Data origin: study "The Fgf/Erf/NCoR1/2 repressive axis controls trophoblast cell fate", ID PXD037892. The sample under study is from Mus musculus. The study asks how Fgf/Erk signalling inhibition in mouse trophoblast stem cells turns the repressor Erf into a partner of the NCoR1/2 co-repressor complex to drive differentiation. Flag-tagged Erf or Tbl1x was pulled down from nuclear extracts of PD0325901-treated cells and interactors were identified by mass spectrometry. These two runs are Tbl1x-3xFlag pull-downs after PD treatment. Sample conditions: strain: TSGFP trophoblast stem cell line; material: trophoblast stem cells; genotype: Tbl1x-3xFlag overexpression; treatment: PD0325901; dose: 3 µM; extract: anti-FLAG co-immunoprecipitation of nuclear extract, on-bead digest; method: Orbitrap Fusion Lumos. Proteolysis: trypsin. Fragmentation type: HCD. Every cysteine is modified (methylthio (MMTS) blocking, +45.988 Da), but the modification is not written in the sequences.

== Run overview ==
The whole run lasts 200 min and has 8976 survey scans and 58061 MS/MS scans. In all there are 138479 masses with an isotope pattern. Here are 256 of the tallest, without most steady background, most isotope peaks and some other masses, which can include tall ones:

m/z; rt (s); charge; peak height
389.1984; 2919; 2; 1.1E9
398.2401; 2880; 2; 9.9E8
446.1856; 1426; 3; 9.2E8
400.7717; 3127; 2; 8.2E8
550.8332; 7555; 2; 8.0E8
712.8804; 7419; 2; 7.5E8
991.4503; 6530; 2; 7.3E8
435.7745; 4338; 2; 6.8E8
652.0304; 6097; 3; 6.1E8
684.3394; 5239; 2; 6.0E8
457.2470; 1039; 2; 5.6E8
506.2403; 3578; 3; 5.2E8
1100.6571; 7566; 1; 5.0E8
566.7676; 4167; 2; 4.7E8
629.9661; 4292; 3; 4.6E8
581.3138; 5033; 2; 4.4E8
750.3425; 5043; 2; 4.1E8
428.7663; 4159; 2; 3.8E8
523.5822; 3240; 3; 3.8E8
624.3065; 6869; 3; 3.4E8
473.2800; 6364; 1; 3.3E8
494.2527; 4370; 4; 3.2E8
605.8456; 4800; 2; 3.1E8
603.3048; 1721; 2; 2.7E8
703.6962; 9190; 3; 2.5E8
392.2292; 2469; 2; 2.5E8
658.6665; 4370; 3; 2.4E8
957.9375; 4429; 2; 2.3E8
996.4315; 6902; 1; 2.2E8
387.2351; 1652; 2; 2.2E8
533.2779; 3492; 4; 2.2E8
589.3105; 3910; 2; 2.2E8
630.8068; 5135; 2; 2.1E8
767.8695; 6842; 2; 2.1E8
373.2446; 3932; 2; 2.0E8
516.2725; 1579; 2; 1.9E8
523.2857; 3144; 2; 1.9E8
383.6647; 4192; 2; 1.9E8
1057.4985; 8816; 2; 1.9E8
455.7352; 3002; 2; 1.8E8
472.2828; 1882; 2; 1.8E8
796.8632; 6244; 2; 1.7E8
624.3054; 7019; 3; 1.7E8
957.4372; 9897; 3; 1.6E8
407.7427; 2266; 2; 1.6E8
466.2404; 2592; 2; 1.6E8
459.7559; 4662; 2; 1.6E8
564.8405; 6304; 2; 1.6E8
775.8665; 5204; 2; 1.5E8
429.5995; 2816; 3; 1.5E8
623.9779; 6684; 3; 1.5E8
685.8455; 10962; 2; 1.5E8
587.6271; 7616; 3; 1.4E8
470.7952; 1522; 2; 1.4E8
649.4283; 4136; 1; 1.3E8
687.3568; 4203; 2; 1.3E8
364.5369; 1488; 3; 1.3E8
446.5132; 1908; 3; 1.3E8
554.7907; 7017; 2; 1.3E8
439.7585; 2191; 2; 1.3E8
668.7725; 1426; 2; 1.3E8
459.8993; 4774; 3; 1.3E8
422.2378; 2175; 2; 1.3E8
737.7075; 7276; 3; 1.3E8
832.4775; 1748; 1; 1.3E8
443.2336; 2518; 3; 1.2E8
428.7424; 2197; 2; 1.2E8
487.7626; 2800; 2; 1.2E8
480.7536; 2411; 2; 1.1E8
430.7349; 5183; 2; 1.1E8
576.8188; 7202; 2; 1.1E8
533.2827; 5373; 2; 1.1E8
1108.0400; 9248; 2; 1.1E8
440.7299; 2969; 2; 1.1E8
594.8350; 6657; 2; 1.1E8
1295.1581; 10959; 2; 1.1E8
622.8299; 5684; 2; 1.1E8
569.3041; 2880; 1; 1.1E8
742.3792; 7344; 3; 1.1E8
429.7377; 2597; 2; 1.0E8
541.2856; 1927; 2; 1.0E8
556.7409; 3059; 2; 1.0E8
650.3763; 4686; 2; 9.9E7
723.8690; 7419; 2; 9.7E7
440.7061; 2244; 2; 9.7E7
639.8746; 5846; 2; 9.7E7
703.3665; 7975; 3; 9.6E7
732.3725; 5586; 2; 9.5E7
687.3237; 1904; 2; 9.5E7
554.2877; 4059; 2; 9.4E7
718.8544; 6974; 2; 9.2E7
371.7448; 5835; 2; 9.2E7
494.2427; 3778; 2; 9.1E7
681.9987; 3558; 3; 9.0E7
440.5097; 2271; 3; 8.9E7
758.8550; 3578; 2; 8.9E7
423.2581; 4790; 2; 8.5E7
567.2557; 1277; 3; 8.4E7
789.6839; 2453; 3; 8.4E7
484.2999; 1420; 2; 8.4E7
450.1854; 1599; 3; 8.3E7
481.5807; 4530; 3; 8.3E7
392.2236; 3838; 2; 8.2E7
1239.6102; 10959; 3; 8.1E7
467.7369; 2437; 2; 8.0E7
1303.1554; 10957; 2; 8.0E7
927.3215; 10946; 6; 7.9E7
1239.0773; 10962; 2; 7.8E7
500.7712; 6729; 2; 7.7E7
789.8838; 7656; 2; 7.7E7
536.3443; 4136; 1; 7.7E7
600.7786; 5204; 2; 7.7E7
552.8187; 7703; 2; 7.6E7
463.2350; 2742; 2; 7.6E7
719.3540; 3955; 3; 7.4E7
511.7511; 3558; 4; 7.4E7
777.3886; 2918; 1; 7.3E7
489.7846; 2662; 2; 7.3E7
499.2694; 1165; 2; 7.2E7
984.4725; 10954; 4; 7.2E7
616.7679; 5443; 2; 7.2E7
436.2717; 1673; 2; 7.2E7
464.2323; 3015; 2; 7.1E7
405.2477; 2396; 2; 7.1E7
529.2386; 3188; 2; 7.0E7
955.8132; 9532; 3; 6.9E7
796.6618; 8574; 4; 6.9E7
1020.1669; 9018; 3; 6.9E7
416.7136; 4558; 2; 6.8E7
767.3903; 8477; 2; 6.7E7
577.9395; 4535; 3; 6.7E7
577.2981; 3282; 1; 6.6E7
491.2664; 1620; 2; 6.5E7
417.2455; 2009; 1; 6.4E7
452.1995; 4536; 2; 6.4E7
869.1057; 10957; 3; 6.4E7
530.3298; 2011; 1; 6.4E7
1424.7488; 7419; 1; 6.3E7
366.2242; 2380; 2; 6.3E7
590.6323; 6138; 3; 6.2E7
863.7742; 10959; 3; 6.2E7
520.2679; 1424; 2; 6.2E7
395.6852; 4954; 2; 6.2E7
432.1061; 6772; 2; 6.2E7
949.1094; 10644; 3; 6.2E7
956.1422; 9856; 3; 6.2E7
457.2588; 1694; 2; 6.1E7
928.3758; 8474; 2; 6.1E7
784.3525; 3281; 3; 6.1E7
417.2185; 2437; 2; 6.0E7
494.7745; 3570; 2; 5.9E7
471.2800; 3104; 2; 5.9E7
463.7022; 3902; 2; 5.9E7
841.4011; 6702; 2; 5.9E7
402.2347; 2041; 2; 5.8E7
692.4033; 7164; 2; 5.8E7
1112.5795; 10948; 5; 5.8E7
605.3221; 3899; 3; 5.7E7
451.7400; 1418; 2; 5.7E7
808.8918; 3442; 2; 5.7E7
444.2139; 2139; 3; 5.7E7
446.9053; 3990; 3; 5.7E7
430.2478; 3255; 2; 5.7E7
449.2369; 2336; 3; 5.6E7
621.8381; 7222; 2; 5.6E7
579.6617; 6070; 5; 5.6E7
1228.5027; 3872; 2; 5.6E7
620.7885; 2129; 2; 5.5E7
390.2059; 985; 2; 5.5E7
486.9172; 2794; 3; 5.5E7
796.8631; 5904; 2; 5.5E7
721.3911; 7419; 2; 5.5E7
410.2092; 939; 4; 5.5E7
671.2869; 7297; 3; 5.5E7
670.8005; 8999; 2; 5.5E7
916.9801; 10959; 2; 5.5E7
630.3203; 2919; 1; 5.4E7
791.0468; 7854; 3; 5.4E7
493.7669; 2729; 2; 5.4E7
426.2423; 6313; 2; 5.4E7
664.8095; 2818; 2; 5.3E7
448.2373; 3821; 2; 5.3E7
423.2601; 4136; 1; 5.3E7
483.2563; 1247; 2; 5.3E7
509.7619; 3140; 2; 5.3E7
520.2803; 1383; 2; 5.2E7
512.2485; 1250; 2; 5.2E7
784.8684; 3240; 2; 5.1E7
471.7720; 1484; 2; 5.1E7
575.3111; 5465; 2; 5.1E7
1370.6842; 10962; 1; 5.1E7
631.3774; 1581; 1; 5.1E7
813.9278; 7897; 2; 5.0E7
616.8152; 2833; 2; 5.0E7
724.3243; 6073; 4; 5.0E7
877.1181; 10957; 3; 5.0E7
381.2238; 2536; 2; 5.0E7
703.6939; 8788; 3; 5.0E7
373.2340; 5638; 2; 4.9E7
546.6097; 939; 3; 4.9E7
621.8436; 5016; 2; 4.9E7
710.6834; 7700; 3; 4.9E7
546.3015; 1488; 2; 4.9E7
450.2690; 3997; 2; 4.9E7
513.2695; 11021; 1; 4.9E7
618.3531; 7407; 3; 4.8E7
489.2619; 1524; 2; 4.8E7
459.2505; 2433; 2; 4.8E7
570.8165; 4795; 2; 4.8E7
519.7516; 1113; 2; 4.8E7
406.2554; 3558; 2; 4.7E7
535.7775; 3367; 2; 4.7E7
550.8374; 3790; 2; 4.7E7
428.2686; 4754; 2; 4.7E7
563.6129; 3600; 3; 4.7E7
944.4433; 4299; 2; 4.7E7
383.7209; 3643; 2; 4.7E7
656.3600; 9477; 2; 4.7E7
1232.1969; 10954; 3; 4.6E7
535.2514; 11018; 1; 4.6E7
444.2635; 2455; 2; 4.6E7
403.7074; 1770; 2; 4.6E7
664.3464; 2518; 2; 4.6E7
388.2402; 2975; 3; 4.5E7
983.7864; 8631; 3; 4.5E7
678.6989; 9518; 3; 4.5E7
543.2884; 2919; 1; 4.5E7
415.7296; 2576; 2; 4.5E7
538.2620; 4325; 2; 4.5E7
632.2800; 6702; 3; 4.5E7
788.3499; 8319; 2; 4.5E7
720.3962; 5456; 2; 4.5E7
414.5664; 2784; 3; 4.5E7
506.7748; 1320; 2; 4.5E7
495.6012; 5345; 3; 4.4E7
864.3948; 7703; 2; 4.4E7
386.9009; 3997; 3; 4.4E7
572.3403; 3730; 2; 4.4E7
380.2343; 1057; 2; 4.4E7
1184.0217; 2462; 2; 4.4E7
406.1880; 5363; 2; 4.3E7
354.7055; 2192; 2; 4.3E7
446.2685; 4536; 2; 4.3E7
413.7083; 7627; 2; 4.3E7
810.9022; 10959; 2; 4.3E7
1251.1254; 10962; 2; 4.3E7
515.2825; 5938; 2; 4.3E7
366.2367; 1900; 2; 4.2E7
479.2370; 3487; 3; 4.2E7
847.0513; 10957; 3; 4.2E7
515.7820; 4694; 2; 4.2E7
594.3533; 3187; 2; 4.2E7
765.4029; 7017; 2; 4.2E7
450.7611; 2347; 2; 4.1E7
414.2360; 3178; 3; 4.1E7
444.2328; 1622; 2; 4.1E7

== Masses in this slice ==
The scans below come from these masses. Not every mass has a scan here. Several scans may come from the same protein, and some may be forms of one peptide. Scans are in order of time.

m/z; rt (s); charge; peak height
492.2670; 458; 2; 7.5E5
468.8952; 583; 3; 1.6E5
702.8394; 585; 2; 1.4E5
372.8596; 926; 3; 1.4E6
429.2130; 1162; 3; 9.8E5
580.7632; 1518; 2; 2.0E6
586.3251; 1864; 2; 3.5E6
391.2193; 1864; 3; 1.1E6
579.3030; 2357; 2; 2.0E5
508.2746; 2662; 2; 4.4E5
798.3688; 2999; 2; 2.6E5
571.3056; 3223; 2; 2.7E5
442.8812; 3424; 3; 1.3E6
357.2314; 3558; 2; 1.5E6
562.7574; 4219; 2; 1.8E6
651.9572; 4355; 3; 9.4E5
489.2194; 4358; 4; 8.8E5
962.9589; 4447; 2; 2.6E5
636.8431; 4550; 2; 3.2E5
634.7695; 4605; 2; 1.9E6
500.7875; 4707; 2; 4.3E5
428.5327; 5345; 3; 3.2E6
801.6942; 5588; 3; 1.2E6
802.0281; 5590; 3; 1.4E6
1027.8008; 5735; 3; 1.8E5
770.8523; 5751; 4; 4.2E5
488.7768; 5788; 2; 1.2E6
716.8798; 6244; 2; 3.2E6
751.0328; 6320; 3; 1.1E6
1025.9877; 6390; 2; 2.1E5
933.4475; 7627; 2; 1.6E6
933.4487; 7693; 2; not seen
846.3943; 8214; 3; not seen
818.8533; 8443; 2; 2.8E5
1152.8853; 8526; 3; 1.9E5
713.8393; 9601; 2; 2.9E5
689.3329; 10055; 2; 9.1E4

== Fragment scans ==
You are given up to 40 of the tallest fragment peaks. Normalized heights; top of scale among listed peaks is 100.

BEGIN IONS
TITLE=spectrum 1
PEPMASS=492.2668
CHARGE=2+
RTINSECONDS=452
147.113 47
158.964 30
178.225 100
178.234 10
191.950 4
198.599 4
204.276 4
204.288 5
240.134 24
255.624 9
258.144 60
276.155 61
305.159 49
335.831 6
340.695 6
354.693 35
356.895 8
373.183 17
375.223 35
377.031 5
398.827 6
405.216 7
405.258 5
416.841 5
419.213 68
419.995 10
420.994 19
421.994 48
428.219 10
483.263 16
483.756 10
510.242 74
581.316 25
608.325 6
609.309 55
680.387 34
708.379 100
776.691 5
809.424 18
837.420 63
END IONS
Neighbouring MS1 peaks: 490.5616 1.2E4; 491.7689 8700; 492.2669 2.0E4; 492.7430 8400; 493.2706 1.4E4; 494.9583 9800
Candidate: RSEHVVEK
Confidence in the match: high
Interpreted peaks:
147.113  y1
255.624  b4^2
258.144  y2-H2O
276.155  y2
305.159  b5^2
354.693  b6^2
373.183  b3
375.223  y3
419.213  b7^2
483.263  precursor-H2O^2
483.756  precursor-NH3^2
510.242  b4
581.316  a5
609.309  b5
680.387  a6
708.379  b6
809.424  a7
837.420  b7

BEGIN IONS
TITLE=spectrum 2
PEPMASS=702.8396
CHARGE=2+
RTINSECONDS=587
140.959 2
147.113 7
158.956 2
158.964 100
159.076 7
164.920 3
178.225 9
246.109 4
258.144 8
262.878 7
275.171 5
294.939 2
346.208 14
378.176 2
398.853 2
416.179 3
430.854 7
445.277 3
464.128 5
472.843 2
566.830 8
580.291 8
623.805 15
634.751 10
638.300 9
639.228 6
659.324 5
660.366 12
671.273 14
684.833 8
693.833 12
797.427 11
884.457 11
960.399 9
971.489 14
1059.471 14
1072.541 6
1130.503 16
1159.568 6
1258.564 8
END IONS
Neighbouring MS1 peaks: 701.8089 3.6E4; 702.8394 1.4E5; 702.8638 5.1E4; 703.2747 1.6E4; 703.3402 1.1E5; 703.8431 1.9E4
Candidate: SASSTSSHGSAVAQK
Confidence in the match: very high
Interpreted peaks:
147.113  y1
159.076  b2
246.109  b3
258.144  y2-NH3
275.171  y2
346.208  y3
416.179  b5-H2O
445.277  y4
580.291  y12^2
623.805  y13^2
659.324  y14^2
660.366  y7
693.833  precursor-H2O^2
797.427  y8
884.457  y9
960.399  b11
971.489  y10
1059.471  b12
1072.541  y11
1130.503  b13
1159.568  y12
1258.564  b14

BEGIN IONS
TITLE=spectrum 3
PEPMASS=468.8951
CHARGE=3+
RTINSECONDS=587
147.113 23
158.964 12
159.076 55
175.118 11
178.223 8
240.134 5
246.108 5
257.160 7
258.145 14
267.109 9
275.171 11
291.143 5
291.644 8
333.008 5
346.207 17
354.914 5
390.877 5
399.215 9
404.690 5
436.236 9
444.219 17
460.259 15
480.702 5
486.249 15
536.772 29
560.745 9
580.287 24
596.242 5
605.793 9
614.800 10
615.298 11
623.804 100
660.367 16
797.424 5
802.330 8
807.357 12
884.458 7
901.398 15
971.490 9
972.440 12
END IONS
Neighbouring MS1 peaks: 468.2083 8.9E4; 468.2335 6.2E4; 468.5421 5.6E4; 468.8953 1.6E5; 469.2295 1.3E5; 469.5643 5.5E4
Same neutral mass as scan 2, in a different charge state and at about the same time. Shared peaks include scan 2's y2, y3, y7, y8, y9, y10, y12^2 and y13^2.
Candidate: SASSTSSHGSAVAQK
Confidence in the match: very high
Interpreted peaks:
147.113  y1
159.076  b2
246.108  b3
257.160  y2-H2O
258.145  y2-NH3
275.171  y2
346.207  y3
399.215  y8^2
480.702  b11^2
486.249  y10^2
536.772  y11^2
580.287  y12^2
614.800  y13-H2O^2
615.298  y13-H2O^2+i
623.804  y13^2
660.367  y7
797.424  y8
802.330  b9
884.458  y9
971.490  y10

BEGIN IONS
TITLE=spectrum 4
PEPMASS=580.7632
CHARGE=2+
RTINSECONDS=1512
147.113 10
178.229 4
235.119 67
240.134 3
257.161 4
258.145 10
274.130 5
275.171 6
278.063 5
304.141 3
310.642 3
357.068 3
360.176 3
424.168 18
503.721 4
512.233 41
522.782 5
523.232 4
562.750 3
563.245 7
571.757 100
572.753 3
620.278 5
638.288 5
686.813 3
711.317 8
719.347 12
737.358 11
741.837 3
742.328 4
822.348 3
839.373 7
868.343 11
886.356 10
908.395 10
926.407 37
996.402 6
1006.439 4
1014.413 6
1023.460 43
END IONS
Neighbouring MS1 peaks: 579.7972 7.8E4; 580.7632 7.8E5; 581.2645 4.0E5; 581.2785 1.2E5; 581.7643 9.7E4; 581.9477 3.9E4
Candidate: HPSQSTVCQK
Confidence in the match: very high
Interpreted peaks:
147.113  y1
235.119  b2
257.161  y2-H2O
258.145  y2-NH3
275.171  y2
278.063  int(CQ)
304.141  b3-H2O
310.642  b6-H2O^2
360.176  b7-H2O^2
424.168  y3
503.721  y9-NH3^2
512.233  y9^2
523.232  y4
571.757  precursor-H2O^2
620.278  b6-H2O
638.288  b6
711.317  y6
719.347  b7-H2O
737.358  b7
822.348  y7-NH3
839.373  y7
868.343  b8-H2O
886.356  b8
908.395  y8-H2O
926.407  y8
996.402  b9-H2O
1006.439  y9-NH3
1014.413  b9
1023.460  y9

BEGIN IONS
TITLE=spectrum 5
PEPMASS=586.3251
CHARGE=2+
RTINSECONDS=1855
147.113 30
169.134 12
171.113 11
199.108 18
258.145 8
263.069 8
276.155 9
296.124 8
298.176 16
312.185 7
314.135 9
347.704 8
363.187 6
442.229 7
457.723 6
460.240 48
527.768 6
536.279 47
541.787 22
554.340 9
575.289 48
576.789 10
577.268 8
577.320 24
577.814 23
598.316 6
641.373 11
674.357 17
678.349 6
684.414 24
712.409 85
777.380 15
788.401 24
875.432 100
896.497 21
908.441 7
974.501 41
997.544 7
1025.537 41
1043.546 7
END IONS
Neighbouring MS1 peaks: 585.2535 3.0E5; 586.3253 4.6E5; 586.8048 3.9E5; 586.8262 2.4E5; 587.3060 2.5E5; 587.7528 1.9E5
Candidate: RGVLQSAPSEK
Confidence in the match: very high
Interpreted peaks:
147.113  y1
258.145  y2-H2O
276.155  y2
296.124  int(PSE-H2O)
312.185  b6-H2O^2
314.135  int(PSE)
347.704  b7-H2O^2
363.187  y3
442.229  y4-H2O
460.240  y4
554.340  b5
577.320  precursor-H2O^2
577.814  precursor-NH3^2
641.373  b6
684.414  a7
712.409  b7
896.497  b9
997.544  a10
1025.537  b10
Looks chimeric with: TPVSNVGQQSR, 2+, precursor 586.80. Ions: b2 199.108, b3 298.176, y5 575.289, b6 598.316, y6 674.357, y7 788.401, y8 875.432, y9 974.501

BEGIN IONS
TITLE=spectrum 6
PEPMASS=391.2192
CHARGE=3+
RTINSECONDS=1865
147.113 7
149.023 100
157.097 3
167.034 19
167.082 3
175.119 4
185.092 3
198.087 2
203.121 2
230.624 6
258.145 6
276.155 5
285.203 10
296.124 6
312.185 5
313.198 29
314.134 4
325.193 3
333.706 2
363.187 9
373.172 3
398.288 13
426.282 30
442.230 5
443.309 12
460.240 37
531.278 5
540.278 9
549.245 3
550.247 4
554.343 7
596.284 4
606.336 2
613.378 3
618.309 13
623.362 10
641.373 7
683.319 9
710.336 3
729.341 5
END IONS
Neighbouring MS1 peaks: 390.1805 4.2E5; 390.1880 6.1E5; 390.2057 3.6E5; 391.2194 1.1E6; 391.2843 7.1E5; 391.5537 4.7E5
Same neutral mass as scan 5, at another charge and at about the same time. The peaks in common include scan 5's b5, b6, y1, y2, y3 and y4.
Candidate: RGVLQSAPSEK
Confidence in the match: very high
Interpreted peaks:
147.113  y1
157.097  int(GV)
167.082  int(PS-H2O)
185.092  int(PS)
230.624  y4^2
258.145  y2-H2O
276.155  y2
285.203  a3
296.124  int(PSE-H2O)
312.185  b6-H2O^2
313.198  b3
314.134  int(PSE)
363.187  y3
398.288  a4
426.282  b4
442.230  y4-H2O
460.240  y4
531.278  y5
554.343  b5
613.378  a6
618.309  y6
623.362  b6-H2O
641.373  b6
729.341  y7-NH3

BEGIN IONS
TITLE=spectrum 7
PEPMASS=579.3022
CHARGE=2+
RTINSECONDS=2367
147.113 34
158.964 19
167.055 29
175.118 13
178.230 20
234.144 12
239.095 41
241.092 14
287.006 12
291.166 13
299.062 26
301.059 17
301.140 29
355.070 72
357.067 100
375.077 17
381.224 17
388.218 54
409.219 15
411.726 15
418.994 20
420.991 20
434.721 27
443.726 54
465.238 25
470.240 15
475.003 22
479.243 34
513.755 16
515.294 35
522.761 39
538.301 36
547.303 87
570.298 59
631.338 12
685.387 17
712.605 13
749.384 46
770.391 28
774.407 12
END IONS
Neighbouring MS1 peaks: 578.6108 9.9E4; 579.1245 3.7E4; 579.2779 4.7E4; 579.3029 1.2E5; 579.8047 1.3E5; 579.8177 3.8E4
Candidate: LSAHTM(ox)LPGSK
Confidence in the match: very high
Interpreted peaks:
147.113  y1
234.144  y2
291.166  y3
381.224  a4
388.218  y4
409.219  b4
411.726  y8-CH4SO^2
434.721  y8-H2O^2
443.726  y8^2
470.240  y9-H2O^2
479.243  y9^2
513.755  y10-H2O^2
522.761  y10^2
547.303  precursor-CH4SO^2
570.298  precursor-H2O^2
685.387  y7-CH4SO
749.384  y7
770.391  b7

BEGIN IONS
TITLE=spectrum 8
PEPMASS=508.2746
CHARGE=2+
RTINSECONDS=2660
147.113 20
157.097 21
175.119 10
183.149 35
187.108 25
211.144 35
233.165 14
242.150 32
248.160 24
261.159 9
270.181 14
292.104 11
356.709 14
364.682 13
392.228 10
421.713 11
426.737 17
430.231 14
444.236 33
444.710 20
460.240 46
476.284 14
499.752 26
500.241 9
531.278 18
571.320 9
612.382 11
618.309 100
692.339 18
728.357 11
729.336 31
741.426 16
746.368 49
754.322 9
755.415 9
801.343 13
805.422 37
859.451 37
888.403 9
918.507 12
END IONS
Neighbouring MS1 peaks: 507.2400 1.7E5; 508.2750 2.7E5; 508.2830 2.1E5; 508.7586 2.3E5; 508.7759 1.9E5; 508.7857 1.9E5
Relative to scan 6, this peptide measures about 156.10 Da lighter. Recurring here: scan 6's y1, y4, y5 and y6. Moved by the same mass: that scan's b3 to 157.097 (b2 here), b4 to 270.181 (b3 here).
Candidate: GVLQSAPSEK
Confidence in the match: very high
Interpreted peaks:
147.113  y1
157.097  b2
242.150  int(LQ)
270.181  b3
364.682  y7-H2O^2
421.713  y8-NH3^2
430.231  y8^2
460.240  y4
531.278  y5
618.309  y6
728.357  y7-H2O
729.336  y7-NH3
746.368  y7
859.451  y8

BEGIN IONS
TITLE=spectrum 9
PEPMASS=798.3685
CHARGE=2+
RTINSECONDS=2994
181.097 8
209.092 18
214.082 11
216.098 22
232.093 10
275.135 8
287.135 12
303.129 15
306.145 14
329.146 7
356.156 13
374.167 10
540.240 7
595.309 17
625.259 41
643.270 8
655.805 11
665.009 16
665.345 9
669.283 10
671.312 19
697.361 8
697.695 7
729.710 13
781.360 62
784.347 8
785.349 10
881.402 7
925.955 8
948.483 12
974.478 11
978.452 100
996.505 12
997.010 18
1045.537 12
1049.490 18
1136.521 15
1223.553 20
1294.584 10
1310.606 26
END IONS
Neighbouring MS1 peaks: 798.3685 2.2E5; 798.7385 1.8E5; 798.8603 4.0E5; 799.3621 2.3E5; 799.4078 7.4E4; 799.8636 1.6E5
Candidate: SQAPNNTVTYESER
Confidence in the match: low
Interpreted peaks:
216.098  b2
287.135  b3
374.167  y3-NH3
784.347  y6

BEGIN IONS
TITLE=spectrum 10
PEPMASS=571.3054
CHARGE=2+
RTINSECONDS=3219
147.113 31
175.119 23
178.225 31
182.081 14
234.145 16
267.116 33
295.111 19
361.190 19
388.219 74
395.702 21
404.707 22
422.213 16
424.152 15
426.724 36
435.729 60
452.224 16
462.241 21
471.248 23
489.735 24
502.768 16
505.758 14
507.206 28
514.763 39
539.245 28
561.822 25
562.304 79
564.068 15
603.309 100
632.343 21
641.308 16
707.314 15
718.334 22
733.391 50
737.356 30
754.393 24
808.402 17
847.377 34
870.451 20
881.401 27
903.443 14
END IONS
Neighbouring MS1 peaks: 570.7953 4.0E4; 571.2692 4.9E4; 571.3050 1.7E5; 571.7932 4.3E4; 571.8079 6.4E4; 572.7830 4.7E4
Compared with scan 7, the neutral mass is about 15.99 Da lighter. The peaks in common include scan 7's y1, y2 and y4. Shifted by that mass, divided by the ion's charge: that scan's b7 to 754.393, y7 to 733.391, y8^2 to 435.729, y9^2 to 471.248, y10^2 to 514.763.
Candidate: LSAHTMLPGSK
Confidence in the match: very high
Interpreted peaks:
147.113  y1
234.145  y2
388.219  y4
426.724  y8-H2O^2
435.729  y8^2
462.241  y9-H2O^2
471.248  y9^2
505.758  y10-H2O^2
514.763  y10^2
562.304  precursor-H2O^2
632.343  y6
641.308  b6
733.391  y7
754.393  b7
870.451  y8
Looks chimeric with: M(ox)FEDPETTR, 2+, precursor 571.25. Ions: y1 175.119, b2 295.111, b3 424.152, y5 603.309, y6 718.334, y7 847.377

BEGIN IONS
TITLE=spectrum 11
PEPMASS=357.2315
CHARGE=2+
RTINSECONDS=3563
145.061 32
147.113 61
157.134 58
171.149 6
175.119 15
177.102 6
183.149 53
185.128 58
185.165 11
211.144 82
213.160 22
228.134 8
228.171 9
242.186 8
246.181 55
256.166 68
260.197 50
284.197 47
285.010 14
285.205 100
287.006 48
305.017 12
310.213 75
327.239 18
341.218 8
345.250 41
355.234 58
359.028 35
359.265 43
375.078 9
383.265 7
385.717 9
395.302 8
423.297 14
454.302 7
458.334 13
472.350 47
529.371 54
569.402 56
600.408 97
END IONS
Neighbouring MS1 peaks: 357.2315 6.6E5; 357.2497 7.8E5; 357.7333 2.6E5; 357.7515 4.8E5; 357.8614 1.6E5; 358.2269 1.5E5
Candidate: GSPLVLK
Confidence in the match: very high
Interpreted peaks:
145.061  b2
147.113  y1
242.186  y2-H2O
260.197  y2
285.205  y5^2
310.213  int(PLV)
359.265  y3
423.297  int(PLVL)
472.350  y4
569.402  y5

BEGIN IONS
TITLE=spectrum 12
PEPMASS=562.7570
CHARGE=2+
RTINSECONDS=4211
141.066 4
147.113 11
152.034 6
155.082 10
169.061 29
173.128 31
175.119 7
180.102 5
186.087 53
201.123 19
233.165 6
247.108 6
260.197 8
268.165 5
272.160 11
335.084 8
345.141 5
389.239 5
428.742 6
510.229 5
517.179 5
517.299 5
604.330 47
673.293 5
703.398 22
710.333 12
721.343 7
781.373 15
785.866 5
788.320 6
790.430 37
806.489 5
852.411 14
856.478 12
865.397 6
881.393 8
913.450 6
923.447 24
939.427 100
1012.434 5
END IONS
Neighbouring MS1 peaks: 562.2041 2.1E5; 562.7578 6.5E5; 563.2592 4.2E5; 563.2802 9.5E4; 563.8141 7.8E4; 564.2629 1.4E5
Candidate: GQCSVSQELK
Confidence in the match: very high
Interpreted peaks:
147.113  y1
169.061  b2-NH3
186.087  b2
260.197  y2
335.084  b3
345.141  int(SQE)
389.239  y3
517.299  y4
604.330  y5
703.398  y6
790.430  y7
939.427  y8

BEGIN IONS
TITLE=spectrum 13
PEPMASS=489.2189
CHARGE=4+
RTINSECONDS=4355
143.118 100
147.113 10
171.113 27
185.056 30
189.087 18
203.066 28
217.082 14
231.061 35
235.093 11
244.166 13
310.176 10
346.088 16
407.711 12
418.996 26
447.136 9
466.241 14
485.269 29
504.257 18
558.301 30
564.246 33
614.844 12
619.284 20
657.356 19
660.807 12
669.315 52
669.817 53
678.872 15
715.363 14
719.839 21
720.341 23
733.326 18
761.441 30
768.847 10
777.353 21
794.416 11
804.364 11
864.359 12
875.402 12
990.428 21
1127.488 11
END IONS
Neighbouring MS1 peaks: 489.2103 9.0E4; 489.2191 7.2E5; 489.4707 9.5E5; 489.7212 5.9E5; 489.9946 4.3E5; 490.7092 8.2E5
Candidate: GLDDDTPLHDAANN(deam)GHYK
Confidence in the match: very high
Interpreted peaks:
143.118  a2
147.113  y1
171.113  b2
189.087  int(DT-CO)
203.066  int(DD-CO)
217.082  int(DT)
231.061  int(DD)
310.176  y2
346.088  int(DDD)
447.136  int(DDDT)
504.257  y4
564.246  y10^2
619.284  y5
660.807  y12-NH3^2
669.315  y12^2
669.817  y12^2+i
719.839  y13^2
720.341  y13^2+i
733.326  y6
768.847  y14-NH3^2
777.353  y14^2
804.364  y7
875.402  y8
990.428  y9
1127.488  y10

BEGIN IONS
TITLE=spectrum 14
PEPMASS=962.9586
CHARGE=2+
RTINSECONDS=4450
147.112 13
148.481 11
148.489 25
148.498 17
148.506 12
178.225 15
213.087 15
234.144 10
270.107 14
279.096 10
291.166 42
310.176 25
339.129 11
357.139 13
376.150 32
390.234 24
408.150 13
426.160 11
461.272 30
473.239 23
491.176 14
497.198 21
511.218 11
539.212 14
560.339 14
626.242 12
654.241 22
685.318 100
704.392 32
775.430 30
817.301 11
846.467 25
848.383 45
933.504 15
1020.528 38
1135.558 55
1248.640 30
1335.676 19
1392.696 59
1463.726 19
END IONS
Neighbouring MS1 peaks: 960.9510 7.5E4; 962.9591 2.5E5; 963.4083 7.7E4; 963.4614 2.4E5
Candidate: EGTSSAGSLDSSAAGSVAVGSK
Confidence in the match: very high
Interpreted peaks:
147.112  y1
234.144  y2
270.107  b3-H2O
291.166  y3
357.139  b4-H2O
390.234  y4
461.272  y5
560.339  y6
704.392  y8
775.430  y9
846.467  y10
933.504  y11
1020.528  y12
1135.558  y13
1248.640  y14
1335.676  y15
1392.696  y16
1463.726  y17

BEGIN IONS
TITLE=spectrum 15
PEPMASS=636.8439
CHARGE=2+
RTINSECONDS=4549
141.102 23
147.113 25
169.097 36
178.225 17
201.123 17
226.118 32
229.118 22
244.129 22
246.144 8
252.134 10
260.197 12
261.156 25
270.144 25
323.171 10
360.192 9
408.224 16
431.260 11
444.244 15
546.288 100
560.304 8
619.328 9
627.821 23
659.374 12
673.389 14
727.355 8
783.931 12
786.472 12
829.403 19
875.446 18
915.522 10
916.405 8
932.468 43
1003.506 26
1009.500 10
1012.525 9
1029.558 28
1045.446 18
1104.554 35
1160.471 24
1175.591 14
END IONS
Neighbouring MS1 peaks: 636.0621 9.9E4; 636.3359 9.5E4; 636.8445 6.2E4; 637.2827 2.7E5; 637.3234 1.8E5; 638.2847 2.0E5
Candidate: DKNELLEAVNK
Confidence in the match: very high
Interpreted peaks:
147.113  y1
226.118  b2-H2O
244.129  b2
261.156  y2
431.260  y4
560.304  y5
673.389  y6
786.472  y7
915.522  y8
1012.525  b9
1029.558  y9

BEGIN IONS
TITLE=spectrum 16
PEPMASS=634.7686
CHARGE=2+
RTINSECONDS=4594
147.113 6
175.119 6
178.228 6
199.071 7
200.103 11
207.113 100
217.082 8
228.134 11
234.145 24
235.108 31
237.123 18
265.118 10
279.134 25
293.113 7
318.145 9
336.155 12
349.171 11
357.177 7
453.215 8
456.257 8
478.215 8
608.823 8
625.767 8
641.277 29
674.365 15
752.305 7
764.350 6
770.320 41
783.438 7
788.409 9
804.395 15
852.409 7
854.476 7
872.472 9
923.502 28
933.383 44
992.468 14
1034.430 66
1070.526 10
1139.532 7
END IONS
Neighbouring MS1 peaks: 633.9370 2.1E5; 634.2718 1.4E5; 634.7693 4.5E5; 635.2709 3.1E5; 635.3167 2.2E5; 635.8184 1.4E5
Candidate: SFTYEYEDSK
Confidence in the match: very high
Interpreted peaks:
147.113  y1
207.113  a2
234.145  y2
235.108  b2
237.123  int(TY-CO)
265.118  int(TY)
293.113  int(YE)
318.145  b3-H2O
336.155  b3
349.171  y3
478.215  y4
625.767  precursor-H2O^2
641.277  y5
752.305  y6-H2O
770.320  y6
933.383  y7
1034.430  y8

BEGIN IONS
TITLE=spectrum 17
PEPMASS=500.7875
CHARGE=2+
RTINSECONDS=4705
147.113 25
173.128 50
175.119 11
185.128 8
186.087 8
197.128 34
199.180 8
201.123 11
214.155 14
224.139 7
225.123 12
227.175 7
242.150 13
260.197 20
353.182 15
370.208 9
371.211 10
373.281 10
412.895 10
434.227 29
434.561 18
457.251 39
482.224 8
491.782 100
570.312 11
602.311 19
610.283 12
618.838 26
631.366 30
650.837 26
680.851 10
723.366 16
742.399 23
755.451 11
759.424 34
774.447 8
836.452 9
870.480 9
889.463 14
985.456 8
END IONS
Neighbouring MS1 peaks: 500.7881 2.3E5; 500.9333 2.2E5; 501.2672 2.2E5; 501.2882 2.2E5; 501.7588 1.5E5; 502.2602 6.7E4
Candidate: IQQEEILK
Confidence in the match: moderate
Lower-ranked matches: QIQEEILK [very low]
The order of two neighbouring residues is in doubt.
Interpreted peaks (first sequence):
147.113  y1
199.180  int(IL-CO)
214.155  a2
224.139  b2-H2O
225.123  b2-NH3
227.175  int(IL)
242.150  b2
260.197  y2
353.182  b3-NH3
370.208  b3
371.211  y6-H2O^2
373.281  y3
482.224  b4-NH3
491.782  precursor-H2O^2
610.283  b5-H2O
631.366  y5
723.366  b6-H2O
742.399  y6-NH3
759.424  y6
836.452  b7-H2O

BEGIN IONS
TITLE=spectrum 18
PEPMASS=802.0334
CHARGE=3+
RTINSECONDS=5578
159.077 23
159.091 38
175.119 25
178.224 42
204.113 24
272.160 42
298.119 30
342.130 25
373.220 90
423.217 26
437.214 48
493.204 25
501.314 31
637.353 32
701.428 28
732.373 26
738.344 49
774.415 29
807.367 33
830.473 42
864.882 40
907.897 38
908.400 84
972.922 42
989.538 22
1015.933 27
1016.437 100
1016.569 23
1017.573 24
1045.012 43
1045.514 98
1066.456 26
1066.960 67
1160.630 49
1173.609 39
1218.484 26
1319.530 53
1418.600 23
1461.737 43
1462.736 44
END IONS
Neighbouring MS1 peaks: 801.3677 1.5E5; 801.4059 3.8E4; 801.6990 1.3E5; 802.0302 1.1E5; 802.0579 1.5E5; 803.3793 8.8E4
Candidate: TGLTSESDCSSEGSSVESLKPTR as its M+1 isotope
Confidence in the match: high
Interpreted peaks:
159.077  b2
175.119  y1
272.160  b3
373.220  y3
501.314  y4
701.428  y6
732.373  y14^2
830.473  y7
907.897  y17^2
908.400  y17^2+i
1015.933  b20^2
1016.437  b20^2+i
1016.569  y9
1017.573  y9+i
1066.456  y20^2
1066.960  y20^2+i
1160.630  y11

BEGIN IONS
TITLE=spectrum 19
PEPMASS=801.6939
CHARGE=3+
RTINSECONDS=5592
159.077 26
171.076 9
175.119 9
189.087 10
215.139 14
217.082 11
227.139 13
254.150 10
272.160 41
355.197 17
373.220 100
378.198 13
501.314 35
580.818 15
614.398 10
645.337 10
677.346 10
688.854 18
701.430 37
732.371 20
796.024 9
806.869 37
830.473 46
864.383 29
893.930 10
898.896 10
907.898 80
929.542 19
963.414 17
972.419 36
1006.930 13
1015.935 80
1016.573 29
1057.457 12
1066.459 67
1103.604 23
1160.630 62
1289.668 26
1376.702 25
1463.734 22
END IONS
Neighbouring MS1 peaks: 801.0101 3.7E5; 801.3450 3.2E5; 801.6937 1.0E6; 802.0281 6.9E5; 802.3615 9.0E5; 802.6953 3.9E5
Candidate: TGLTSESDCSSEGSSVESLKPTR
Confidence in the match: very high
Interpreted peaks:
159.077  b2
171.076  int(TS-H2O)
175.119  y1
189.087  int(TS)
215.139  int(LT)
217.082  int(SE)
254.150  b3-H2O
272.160  b3
355.197  b4-H2O
373.220  y3
501.314  y4
580.818  y11^2
614.398  y5
645.337  y12^2
688.854  y13^2
701.430  y6
732.371  y14^2
796.024  precursor-NH3^3
806.869  y15^2
830.473  y7
864.383  y16^2
898.896  y17-H2O^2
907.898  y17^2
929.542  y8
963.414  y18-H2O^2
972.419  y18^2
1006.930  b20-H2O^2
1015.935  b20^2
1016.573  y9
1057.457  y20-H2O^2
1066.459  y20^2
1103.604  y10
1160.630  y11
1289.668  y12
1376.702  y13
1463.734  y14

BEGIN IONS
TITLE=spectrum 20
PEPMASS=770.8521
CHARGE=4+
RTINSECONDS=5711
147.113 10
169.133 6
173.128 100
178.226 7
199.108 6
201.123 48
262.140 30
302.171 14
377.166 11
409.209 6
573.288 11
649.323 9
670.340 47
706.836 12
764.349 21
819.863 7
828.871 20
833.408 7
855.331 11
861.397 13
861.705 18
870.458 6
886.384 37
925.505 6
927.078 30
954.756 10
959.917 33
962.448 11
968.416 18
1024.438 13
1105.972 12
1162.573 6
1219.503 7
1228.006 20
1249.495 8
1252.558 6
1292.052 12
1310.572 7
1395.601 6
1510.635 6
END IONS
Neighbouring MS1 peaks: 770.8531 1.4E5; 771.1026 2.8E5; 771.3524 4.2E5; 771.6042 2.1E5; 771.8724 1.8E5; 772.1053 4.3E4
Candidate: TVTPVKDEYEFDEDDEQDRVPPVDDK
Confidence in the match: very high
Interpreted peaks:
147.113  y1
173.128  a2
199.108  int(TP)
201.123  b2
262.140  y2
302.171  b3
377.166  y3
409.209  int(PPVD)
573.288  y5
649.323  y11^2
670.340  y6
706.836  y12^2
764.349  y13^2
819.863  y14-H2O^2
828.871  y14^2
861.705  y21^3
870.458  b8
886.384  y15^2
925.505  y8
927.078  y23^3
959.917  y16^2
1024.438  y17^2
1105.972  y18^2
1162.573  b10
1219.503  y20-NH3^2
1228.006  y20^2
1292.052  y21^2

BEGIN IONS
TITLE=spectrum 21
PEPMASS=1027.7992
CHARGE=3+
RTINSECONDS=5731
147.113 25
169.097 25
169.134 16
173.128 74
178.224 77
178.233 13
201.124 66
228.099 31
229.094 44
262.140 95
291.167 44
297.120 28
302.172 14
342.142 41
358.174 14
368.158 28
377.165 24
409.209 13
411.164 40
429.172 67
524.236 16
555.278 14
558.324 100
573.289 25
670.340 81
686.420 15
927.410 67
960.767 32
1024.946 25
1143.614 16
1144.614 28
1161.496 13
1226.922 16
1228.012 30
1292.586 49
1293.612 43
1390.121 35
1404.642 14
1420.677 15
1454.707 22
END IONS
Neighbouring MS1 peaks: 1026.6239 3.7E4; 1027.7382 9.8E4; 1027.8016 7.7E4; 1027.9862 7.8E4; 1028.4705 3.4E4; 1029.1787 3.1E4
Candidate: TVTPVKDEYEFDEDDEQDRVPPVDDK as its M+1 isotope
Confidence in the match: high
Interpreted peaks:
147.113  y1
173.128  a2
201.124  b2
262.140  y2
302.172  b3
377.165  y3
409.209  int(PPVD)
524.236  int(PPVDD)
555.278  y5-H2O
573.289  y5
670.340  y6
960.767  y24^3
1161.496  y19-H2O^2
1228.012  y20^2
1390.121  y23^2

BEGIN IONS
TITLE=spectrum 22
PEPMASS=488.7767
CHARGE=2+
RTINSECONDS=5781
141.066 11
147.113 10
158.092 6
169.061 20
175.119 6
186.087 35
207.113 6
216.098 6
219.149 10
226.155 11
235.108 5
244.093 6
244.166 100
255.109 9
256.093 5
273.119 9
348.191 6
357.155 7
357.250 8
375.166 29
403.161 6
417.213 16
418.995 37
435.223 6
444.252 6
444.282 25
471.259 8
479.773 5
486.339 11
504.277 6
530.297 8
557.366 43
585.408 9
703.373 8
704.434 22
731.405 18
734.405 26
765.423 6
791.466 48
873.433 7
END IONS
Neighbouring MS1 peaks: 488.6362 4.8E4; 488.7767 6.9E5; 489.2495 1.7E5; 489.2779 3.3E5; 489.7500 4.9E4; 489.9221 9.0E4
Candidate: ANSFISIPK
Confidence in the match: very high
Interpreted peaks:
147.113  y1
158.092  a2
169.061  b2-NH3
186.087  b2
207.113  int(SF-CO)
226.155  y2-H2O
235.108  int(SF)
244.166  y2
255.109  b3-H2O
256.093  b3-NH3
273.119  b3
348.191  int(SFI)
357.250  y3
403.161  b4-NH3
435.223  int(SFIS)
444.252  y8-H2O^2
444.282  y4
479.773  precursor-H2O^2
557.366  y5
704.434  y6
791.466  y7

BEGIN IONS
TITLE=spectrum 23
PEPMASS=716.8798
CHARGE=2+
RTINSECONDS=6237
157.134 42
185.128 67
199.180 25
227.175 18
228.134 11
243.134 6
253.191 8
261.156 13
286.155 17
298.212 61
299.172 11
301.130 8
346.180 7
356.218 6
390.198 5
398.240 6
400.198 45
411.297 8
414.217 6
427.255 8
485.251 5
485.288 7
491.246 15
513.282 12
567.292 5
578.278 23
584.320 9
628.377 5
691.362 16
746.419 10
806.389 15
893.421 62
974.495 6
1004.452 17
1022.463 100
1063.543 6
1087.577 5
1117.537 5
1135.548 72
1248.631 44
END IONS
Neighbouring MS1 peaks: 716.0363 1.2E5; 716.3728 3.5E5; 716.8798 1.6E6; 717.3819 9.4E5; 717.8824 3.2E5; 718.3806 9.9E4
Candidate: AILLESDLSTENK
Confidence in the match: very high
Interpreted peaks:
157.134  a2
185.128  b2
199.180  int(IL-CO)
227.175  int(IL)
243.134  int(LE)
261.156  y2
298.212  b3
356.218  int(LLE)
390.198  y3
411.297  b4
491.246  y4
578.278  y5
691.362  y6
806.389  y7
893.421  y8
1004.452  y9-H2O
1022.463  y9
1117.537  y10-H2O
1135.548  y10
1248.631  y11

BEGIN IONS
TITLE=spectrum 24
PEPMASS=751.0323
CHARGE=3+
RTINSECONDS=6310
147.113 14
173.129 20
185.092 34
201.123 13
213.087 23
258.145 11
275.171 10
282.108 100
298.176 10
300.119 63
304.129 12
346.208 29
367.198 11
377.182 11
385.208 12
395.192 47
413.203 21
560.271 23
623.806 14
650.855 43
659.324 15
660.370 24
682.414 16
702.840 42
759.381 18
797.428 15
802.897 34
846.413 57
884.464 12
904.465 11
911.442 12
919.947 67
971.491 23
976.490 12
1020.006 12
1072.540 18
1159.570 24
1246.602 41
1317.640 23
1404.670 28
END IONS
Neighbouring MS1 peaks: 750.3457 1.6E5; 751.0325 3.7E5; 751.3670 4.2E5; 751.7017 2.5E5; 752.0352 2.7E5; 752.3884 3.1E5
Against scan 2, the neutral mass is about 846.41 Da heavier. Shared peaks include that scan's y7, y8, y9, y10, y11, y12, y13^2 and y14^2.
Candidate: DPSLFSSLSASSTSSHGSAVAQK
Confidence in the match: very high
Interpreted peaks:
147.113  y1
173.129  int(SL-CO)
185.092  a2
201.123  int(SL)
213.087  b2
258.145  y2-NH3
275.171  y2
282.108  b3-H2O
298.176  int(PSL)
300.119  b3
346.208  y3
385.208  a4
395.192  b4-H2O
413.203  b4
560.271  b5
623.806  y13^2
659.324  y14^2
660.370  y7
702.840  y15^2
759.381  y16^2
797.428  y8
802.897  y17^2
846.413  y18^2
884.464  y9
911.442  y19-NH3^2
919.947  y19^2
971.491  y10
976.490  y20^2
1020.006  y21^2
1072.540  y11
1159.570  y12
1246.602  y13
1317.640  y14
1404.670  y15

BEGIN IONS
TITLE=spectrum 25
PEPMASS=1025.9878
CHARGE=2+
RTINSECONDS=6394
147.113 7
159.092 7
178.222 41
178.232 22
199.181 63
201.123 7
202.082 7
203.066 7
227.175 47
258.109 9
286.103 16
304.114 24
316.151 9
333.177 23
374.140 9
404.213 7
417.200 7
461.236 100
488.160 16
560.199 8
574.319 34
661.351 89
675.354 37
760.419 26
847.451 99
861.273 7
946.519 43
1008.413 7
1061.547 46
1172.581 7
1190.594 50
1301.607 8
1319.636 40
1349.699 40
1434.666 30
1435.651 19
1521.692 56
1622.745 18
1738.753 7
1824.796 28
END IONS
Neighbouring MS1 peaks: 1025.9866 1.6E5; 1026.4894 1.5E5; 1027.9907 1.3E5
Candidate: ILSDTSDEEDVSVSIGAGEK
Confidence in the match: very high
Interpreted peaks:
147.113  y1
199.181  a2
201.123  int(LS)
203.066  int(SD)
227.175  b2
258.109  int(AGE)
286.103  int(SDT-H2O)
304.114  int(SDT)
316.151  y3-NH3
333.177  y3
404.213  y4
417.200  int(LSDT)
461.236  y5
574.319  y6
661.351  y7
760.419  y8
847.451  y9
946.519  y10
1061.547  y11
1172.581  y12-H2O
1190.594  y12
1319.636  y13
1434.666  y14
1521.692  y15
1622.745  y16
1824.796  y18

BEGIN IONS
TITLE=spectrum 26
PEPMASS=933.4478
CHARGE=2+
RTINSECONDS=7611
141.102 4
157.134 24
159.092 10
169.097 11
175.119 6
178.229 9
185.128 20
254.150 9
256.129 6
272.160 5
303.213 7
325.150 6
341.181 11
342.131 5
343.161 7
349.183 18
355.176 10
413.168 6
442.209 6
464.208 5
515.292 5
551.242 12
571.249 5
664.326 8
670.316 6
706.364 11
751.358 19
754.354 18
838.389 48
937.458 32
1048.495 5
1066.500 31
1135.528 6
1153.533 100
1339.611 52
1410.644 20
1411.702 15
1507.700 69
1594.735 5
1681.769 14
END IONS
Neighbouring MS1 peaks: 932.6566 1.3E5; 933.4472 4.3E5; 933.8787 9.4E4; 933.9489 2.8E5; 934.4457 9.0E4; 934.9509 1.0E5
Candidate: AISSPAWSEVSSLSDSSR
Confidence in the match: very high
Interpreted peaks:
141.102  int(PA-CO)
157.134  a2
159.092  immonium W
169.097  int(PA)
175.119  y1
185.128  b2
254.150  b3-H2O
256.129  int(SPA)
272.160  b3
341.181  b4-H2O
343.161  int(SSPA)
349.183  y3
355.176  int(PAW)
442.209  int(SPAW)
464.208  y4
551.242  y5
571.249  int(PAWSE)
664.326  y6
670.316  y12^2
751.358  y7
754.354  y14^2
838.389  y8
937.458  y9
1048.495  y10-H2O
1066.500  y10
1135.528  y11-H2O
1153.533  y11
1339.611  y12
1410.644  y13
1507.700  y14
1594.735  y15
1681.769  y16

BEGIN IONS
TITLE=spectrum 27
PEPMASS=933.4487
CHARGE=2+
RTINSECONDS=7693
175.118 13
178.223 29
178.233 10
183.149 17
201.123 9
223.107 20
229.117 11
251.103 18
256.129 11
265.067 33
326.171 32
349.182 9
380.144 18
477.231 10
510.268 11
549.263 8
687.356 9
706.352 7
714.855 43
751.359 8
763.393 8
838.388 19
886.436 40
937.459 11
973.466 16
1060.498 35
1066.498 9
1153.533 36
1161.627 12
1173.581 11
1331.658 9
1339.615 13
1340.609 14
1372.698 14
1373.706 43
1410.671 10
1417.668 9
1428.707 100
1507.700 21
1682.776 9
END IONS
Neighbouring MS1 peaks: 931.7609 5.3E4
Same precursor as scan 26. The peaks in common include scan 26's y3, y7, y8, y9, y10, y11, y12 and y14.
Candidate: AISSPAWSEVSSLSDSSR
Confidence in the match: very high
Interpreted peaks:
175.118  y1
349.182  y3
751.359  y7
838.388  y8
937.459  y9
1066.498  y10
1153.533  y11
1339.615  y12
1340.609  y12+i
1507.700  y14

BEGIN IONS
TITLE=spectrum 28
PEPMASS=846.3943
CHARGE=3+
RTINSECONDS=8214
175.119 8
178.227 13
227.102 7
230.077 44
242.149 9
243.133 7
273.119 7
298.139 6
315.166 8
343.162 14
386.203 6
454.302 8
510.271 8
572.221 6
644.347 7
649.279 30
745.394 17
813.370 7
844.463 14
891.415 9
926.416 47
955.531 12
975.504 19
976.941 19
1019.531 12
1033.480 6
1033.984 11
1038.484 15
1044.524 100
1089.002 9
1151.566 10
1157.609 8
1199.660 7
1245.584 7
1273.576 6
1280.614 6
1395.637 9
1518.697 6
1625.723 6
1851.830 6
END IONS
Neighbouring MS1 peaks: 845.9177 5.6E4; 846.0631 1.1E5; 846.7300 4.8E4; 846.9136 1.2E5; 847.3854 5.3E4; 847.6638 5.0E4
Candidate: DNIQLTPETEDEIFNKPECVR as its M+1 isotope
Confidence in the match: very high
Interpreted peaks:
175.119  y1
227.102  int(PE)
230.077  b2
242.149  int(IQ)
243.133  int(EI)
315.166  a3
343.162  b3
572.221  int(PETED)
649.279  y5
813.370  y13^2
891.415  y7
926.416  y15^2
976.941  y16^2
1033.480  y17^2
1033.984  y17^2+i
1038.484  y8
1089.002  y18-NH3^2
1151.566  y9
1280.614  y10
1395.637  y11
1625.723  y13
1851.830  y15

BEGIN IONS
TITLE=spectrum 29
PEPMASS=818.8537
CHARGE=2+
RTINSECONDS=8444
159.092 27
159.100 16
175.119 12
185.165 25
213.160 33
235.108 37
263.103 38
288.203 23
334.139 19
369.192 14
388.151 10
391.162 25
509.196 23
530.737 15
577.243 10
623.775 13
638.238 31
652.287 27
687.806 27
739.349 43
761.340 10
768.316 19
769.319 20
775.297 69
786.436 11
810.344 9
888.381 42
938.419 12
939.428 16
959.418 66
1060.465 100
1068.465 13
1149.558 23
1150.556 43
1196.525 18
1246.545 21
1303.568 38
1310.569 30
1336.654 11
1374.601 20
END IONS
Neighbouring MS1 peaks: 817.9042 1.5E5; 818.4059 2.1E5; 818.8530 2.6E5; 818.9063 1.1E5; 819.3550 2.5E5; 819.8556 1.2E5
Candidate: DFAGWTALHEACNR
Confidence in the match: very high
Interpreted peaks:
159.092  immonium W
175.119  y1
235.108  a2
263.103  b2
334.139  b3
391.162  b4
509.196  y4
530.737  y9^2
577.243  b5
623.775  y10^2
638.238  y5
652.287  y11^2
687.806  y12^2
761.340  y13^2
775.297  y6
810.344  precursor-NH3^2
888.381  y7
959.418  y8
1060.465  y9
1246.545  y10
1303.568  y11
1374.601  y12

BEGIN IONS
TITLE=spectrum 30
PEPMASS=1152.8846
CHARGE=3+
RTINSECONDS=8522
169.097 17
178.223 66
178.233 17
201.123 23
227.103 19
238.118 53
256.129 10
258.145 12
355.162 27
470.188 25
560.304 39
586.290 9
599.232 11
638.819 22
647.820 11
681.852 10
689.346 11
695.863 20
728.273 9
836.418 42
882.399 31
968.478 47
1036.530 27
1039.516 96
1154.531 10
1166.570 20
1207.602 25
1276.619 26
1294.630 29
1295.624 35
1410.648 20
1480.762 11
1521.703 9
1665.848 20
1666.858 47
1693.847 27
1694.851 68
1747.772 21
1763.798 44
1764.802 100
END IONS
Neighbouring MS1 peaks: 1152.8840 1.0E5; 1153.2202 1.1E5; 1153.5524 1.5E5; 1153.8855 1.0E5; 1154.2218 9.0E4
Candidate: DLGSGRPVADAPASLASGAPEQDEESLFEGNIEK
Confidence in the match: high
Interpreted peaks:
169.097  int(AP)
201.123  a2
227.103  int(PE)
238.118  int(PAS-H2O)
256.129  int(PAS)
258.145  a3
355.162  b4-H2O
470.188  int(PEQD)
560.304  y5
586.290  b6
599.232  int(PEQDE)
638.819  b14-H2O^2
647.820  b14^2
689.346  y6
728.273  int(PEQDEE)
836.418  y7
882.399  y15^2
968.478  b10
1036.530  y9
1039.516  b11
1207.602  b13
1276.619  b14-H2O
1294.630  b14
1295.624  b14+i
1665.848  a19
1693.847  b19
1763.798  y15

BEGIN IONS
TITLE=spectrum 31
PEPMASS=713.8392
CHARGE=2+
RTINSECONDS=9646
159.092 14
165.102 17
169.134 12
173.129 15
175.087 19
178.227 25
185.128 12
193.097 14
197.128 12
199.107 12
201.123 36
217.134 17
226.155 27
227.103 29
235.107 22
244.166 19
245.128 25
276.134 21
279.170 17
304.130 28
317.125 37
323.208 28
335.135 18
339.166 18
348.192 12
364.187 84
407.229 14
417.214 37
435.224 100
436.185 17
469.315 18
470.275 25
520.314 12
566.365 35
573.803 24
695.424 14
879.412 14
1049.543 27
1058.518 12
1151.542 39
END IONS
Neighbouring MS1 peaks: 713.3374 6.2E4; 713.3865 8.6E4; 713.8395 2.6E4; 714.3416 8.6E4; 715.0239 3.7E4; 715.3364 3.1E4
Candidate: FQDNCLALLESK
Confidence in the match: low
Interpreted peaks:
276.134  b2
1151.542  y10

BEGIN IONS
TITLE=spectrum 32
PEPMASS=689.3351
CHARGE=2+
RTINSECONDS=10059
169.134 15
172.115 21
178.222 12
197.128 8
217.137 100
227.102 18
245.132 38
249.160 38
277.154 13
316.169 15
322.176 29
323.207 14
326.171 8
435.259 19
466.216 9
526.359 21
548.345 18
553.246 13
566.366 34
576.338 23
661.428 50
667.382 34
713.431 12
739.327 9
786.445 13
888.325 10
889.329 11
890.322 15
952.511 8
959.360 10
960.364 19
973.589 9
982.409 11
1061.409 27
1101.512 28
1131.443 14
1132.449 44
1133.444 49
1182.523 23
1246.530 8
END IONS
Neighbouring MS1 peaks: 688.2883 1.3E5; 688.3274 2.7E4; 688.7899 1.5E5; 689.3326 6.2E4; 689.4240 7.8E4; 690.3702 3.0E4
Candidate: IYCDAVPYLFK
Confidence in the match: high
Interpreted peaks:
249.160  a2
277.154  b2
667.382  y5
952.511  y8
1101.512  y9
Looks chimeric with: MLATACWSGLCK, 2+, precursor 688.29. Ions: b2 245.132, b3 316.169, y4 466.216, y5 553.246, y6 739.327, y7 888.325, y8 959.360, y10 1131.443

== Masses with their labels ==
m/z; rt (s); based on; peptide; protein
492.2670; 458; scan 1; RSEHVVEK; Surf6
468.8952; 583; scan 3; SASSTSSHGSAVAQK; Ankrd11
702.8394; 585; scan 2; SASSTSSHGSAVAQK; Ankrd11
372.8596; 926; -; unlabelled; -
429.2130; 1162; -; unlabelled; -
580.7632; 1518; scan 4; HPSQSTVCQK; Ankrd11
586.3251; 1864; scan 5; RGVLQSAPSEK; Ankrd11
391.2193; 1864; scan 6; RGVLQSAPSEK; Ankrd11
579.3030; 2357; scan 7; LSAHTM(ox)LPGSK; Ankrd11
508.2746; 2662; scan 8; GVLQSAPSEK; Ankrd11
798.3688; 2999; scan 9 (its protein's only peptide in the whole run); SQAPNNTVTYESER (uncertain); Rlim, if the peptide is right (rests on one peptide)
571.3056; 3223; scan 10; LSAHTMLPGSK; Ankrd11
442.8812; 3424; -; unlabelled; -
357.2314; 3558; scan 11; GSPLVLK; Ankrd11
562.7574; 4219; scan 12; GQCSVSQELK; Ankrd11
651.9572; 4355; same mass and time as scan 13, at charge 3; GLDDDTPLHDAANN(deam)GHYK; Ankrd11
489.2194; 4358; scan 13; GLDDDTPLHDAANN(deam)GHYK; Ankrd11
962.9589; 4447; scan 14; EGTSSAGSLDSSAAGSVAVGSK; Zbed6
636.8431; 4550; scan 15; DKNELLEAVNK; Knstrn
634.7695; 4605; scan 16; SFTYEYEDSK; Ankrd11
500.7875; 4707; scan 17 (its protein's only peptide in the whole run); IQQEEILK (uncertain); Septin14, if the peptide is right (rests on one peptide)
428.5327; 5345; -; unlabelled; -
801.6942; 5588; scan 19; TGLTSESDCSSEGSSVESLKPTR; Ankrd11
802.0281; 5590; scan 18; TGLTSESDCSSEGSSVESLKPTR as its M+1 isotope; Ankrd11
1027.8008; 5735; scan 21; TVTPVKDEYEFDEDDEQDRVPPVDDK as its M+1 isotope; Ankrd11
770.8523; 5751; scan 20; TVTPVKDEYEFDEDDEQDRVPPVDDK; Ankrd11
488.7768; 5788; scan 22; ANSFISIPK; Ankrd11
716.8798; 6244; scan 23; AILLESDLSTENK; Ankrd11
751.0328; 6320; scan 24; DPSLFSSLSASSTSSHGSAVAQK; Ankrd11
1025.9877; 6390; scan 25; ILSDTSDEEDVSVSIGAGEK; Ankrd11
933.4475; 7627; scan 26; AISSPAWSEVSSLSDSSR; Ankrd11
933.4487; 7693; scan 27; AISSPAWSEVSSLSDSSR; Ankrd11
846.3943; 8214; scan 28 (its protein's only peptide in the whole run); DNIQLTPETEDEIFNKPECVR as its M+1 isotope; Exo1 (rests on one peptide)
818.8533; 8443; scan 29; DFAGWTALHEACNR; Ankrd11
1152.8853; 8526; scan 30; DLGSGRPVADAPASLASGAPEQDEESLFEGNIEK; Zbed6
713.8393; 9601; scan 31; FQDNCLALLESK (uncertain); Knstrn, if the peptide is right
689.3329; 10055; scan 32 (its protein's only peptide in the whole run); IYCDAVPYLFK; L3mbtl2 (rests on one peptide)

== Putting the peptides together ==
- Scans 2, 3, 4, 5, 6, 7, 8, 10, 11, 12, 13, 16, 18, 19, 20, 21, 22, 23, 24, 25, 26, 27 and 29: 17 peptides of Ankyrin repeat domain-containing protein 11 (Ankrd11, E9Q4F7). These scans cover residues 139-148, 198-211, 231-248, 339-364, 377-385, 406-425, 428-438, 504-533, 553-593, 601-611, 648-657, 660-669 and 675-687 of its 2643 residues.
- Scans 14 and 30: 2 peptides of Zinc finger BED domain-containing protein 6 (Zbed6, D2EAC2). These scans cover residues 88-121 and 837-858 of its 980 residues.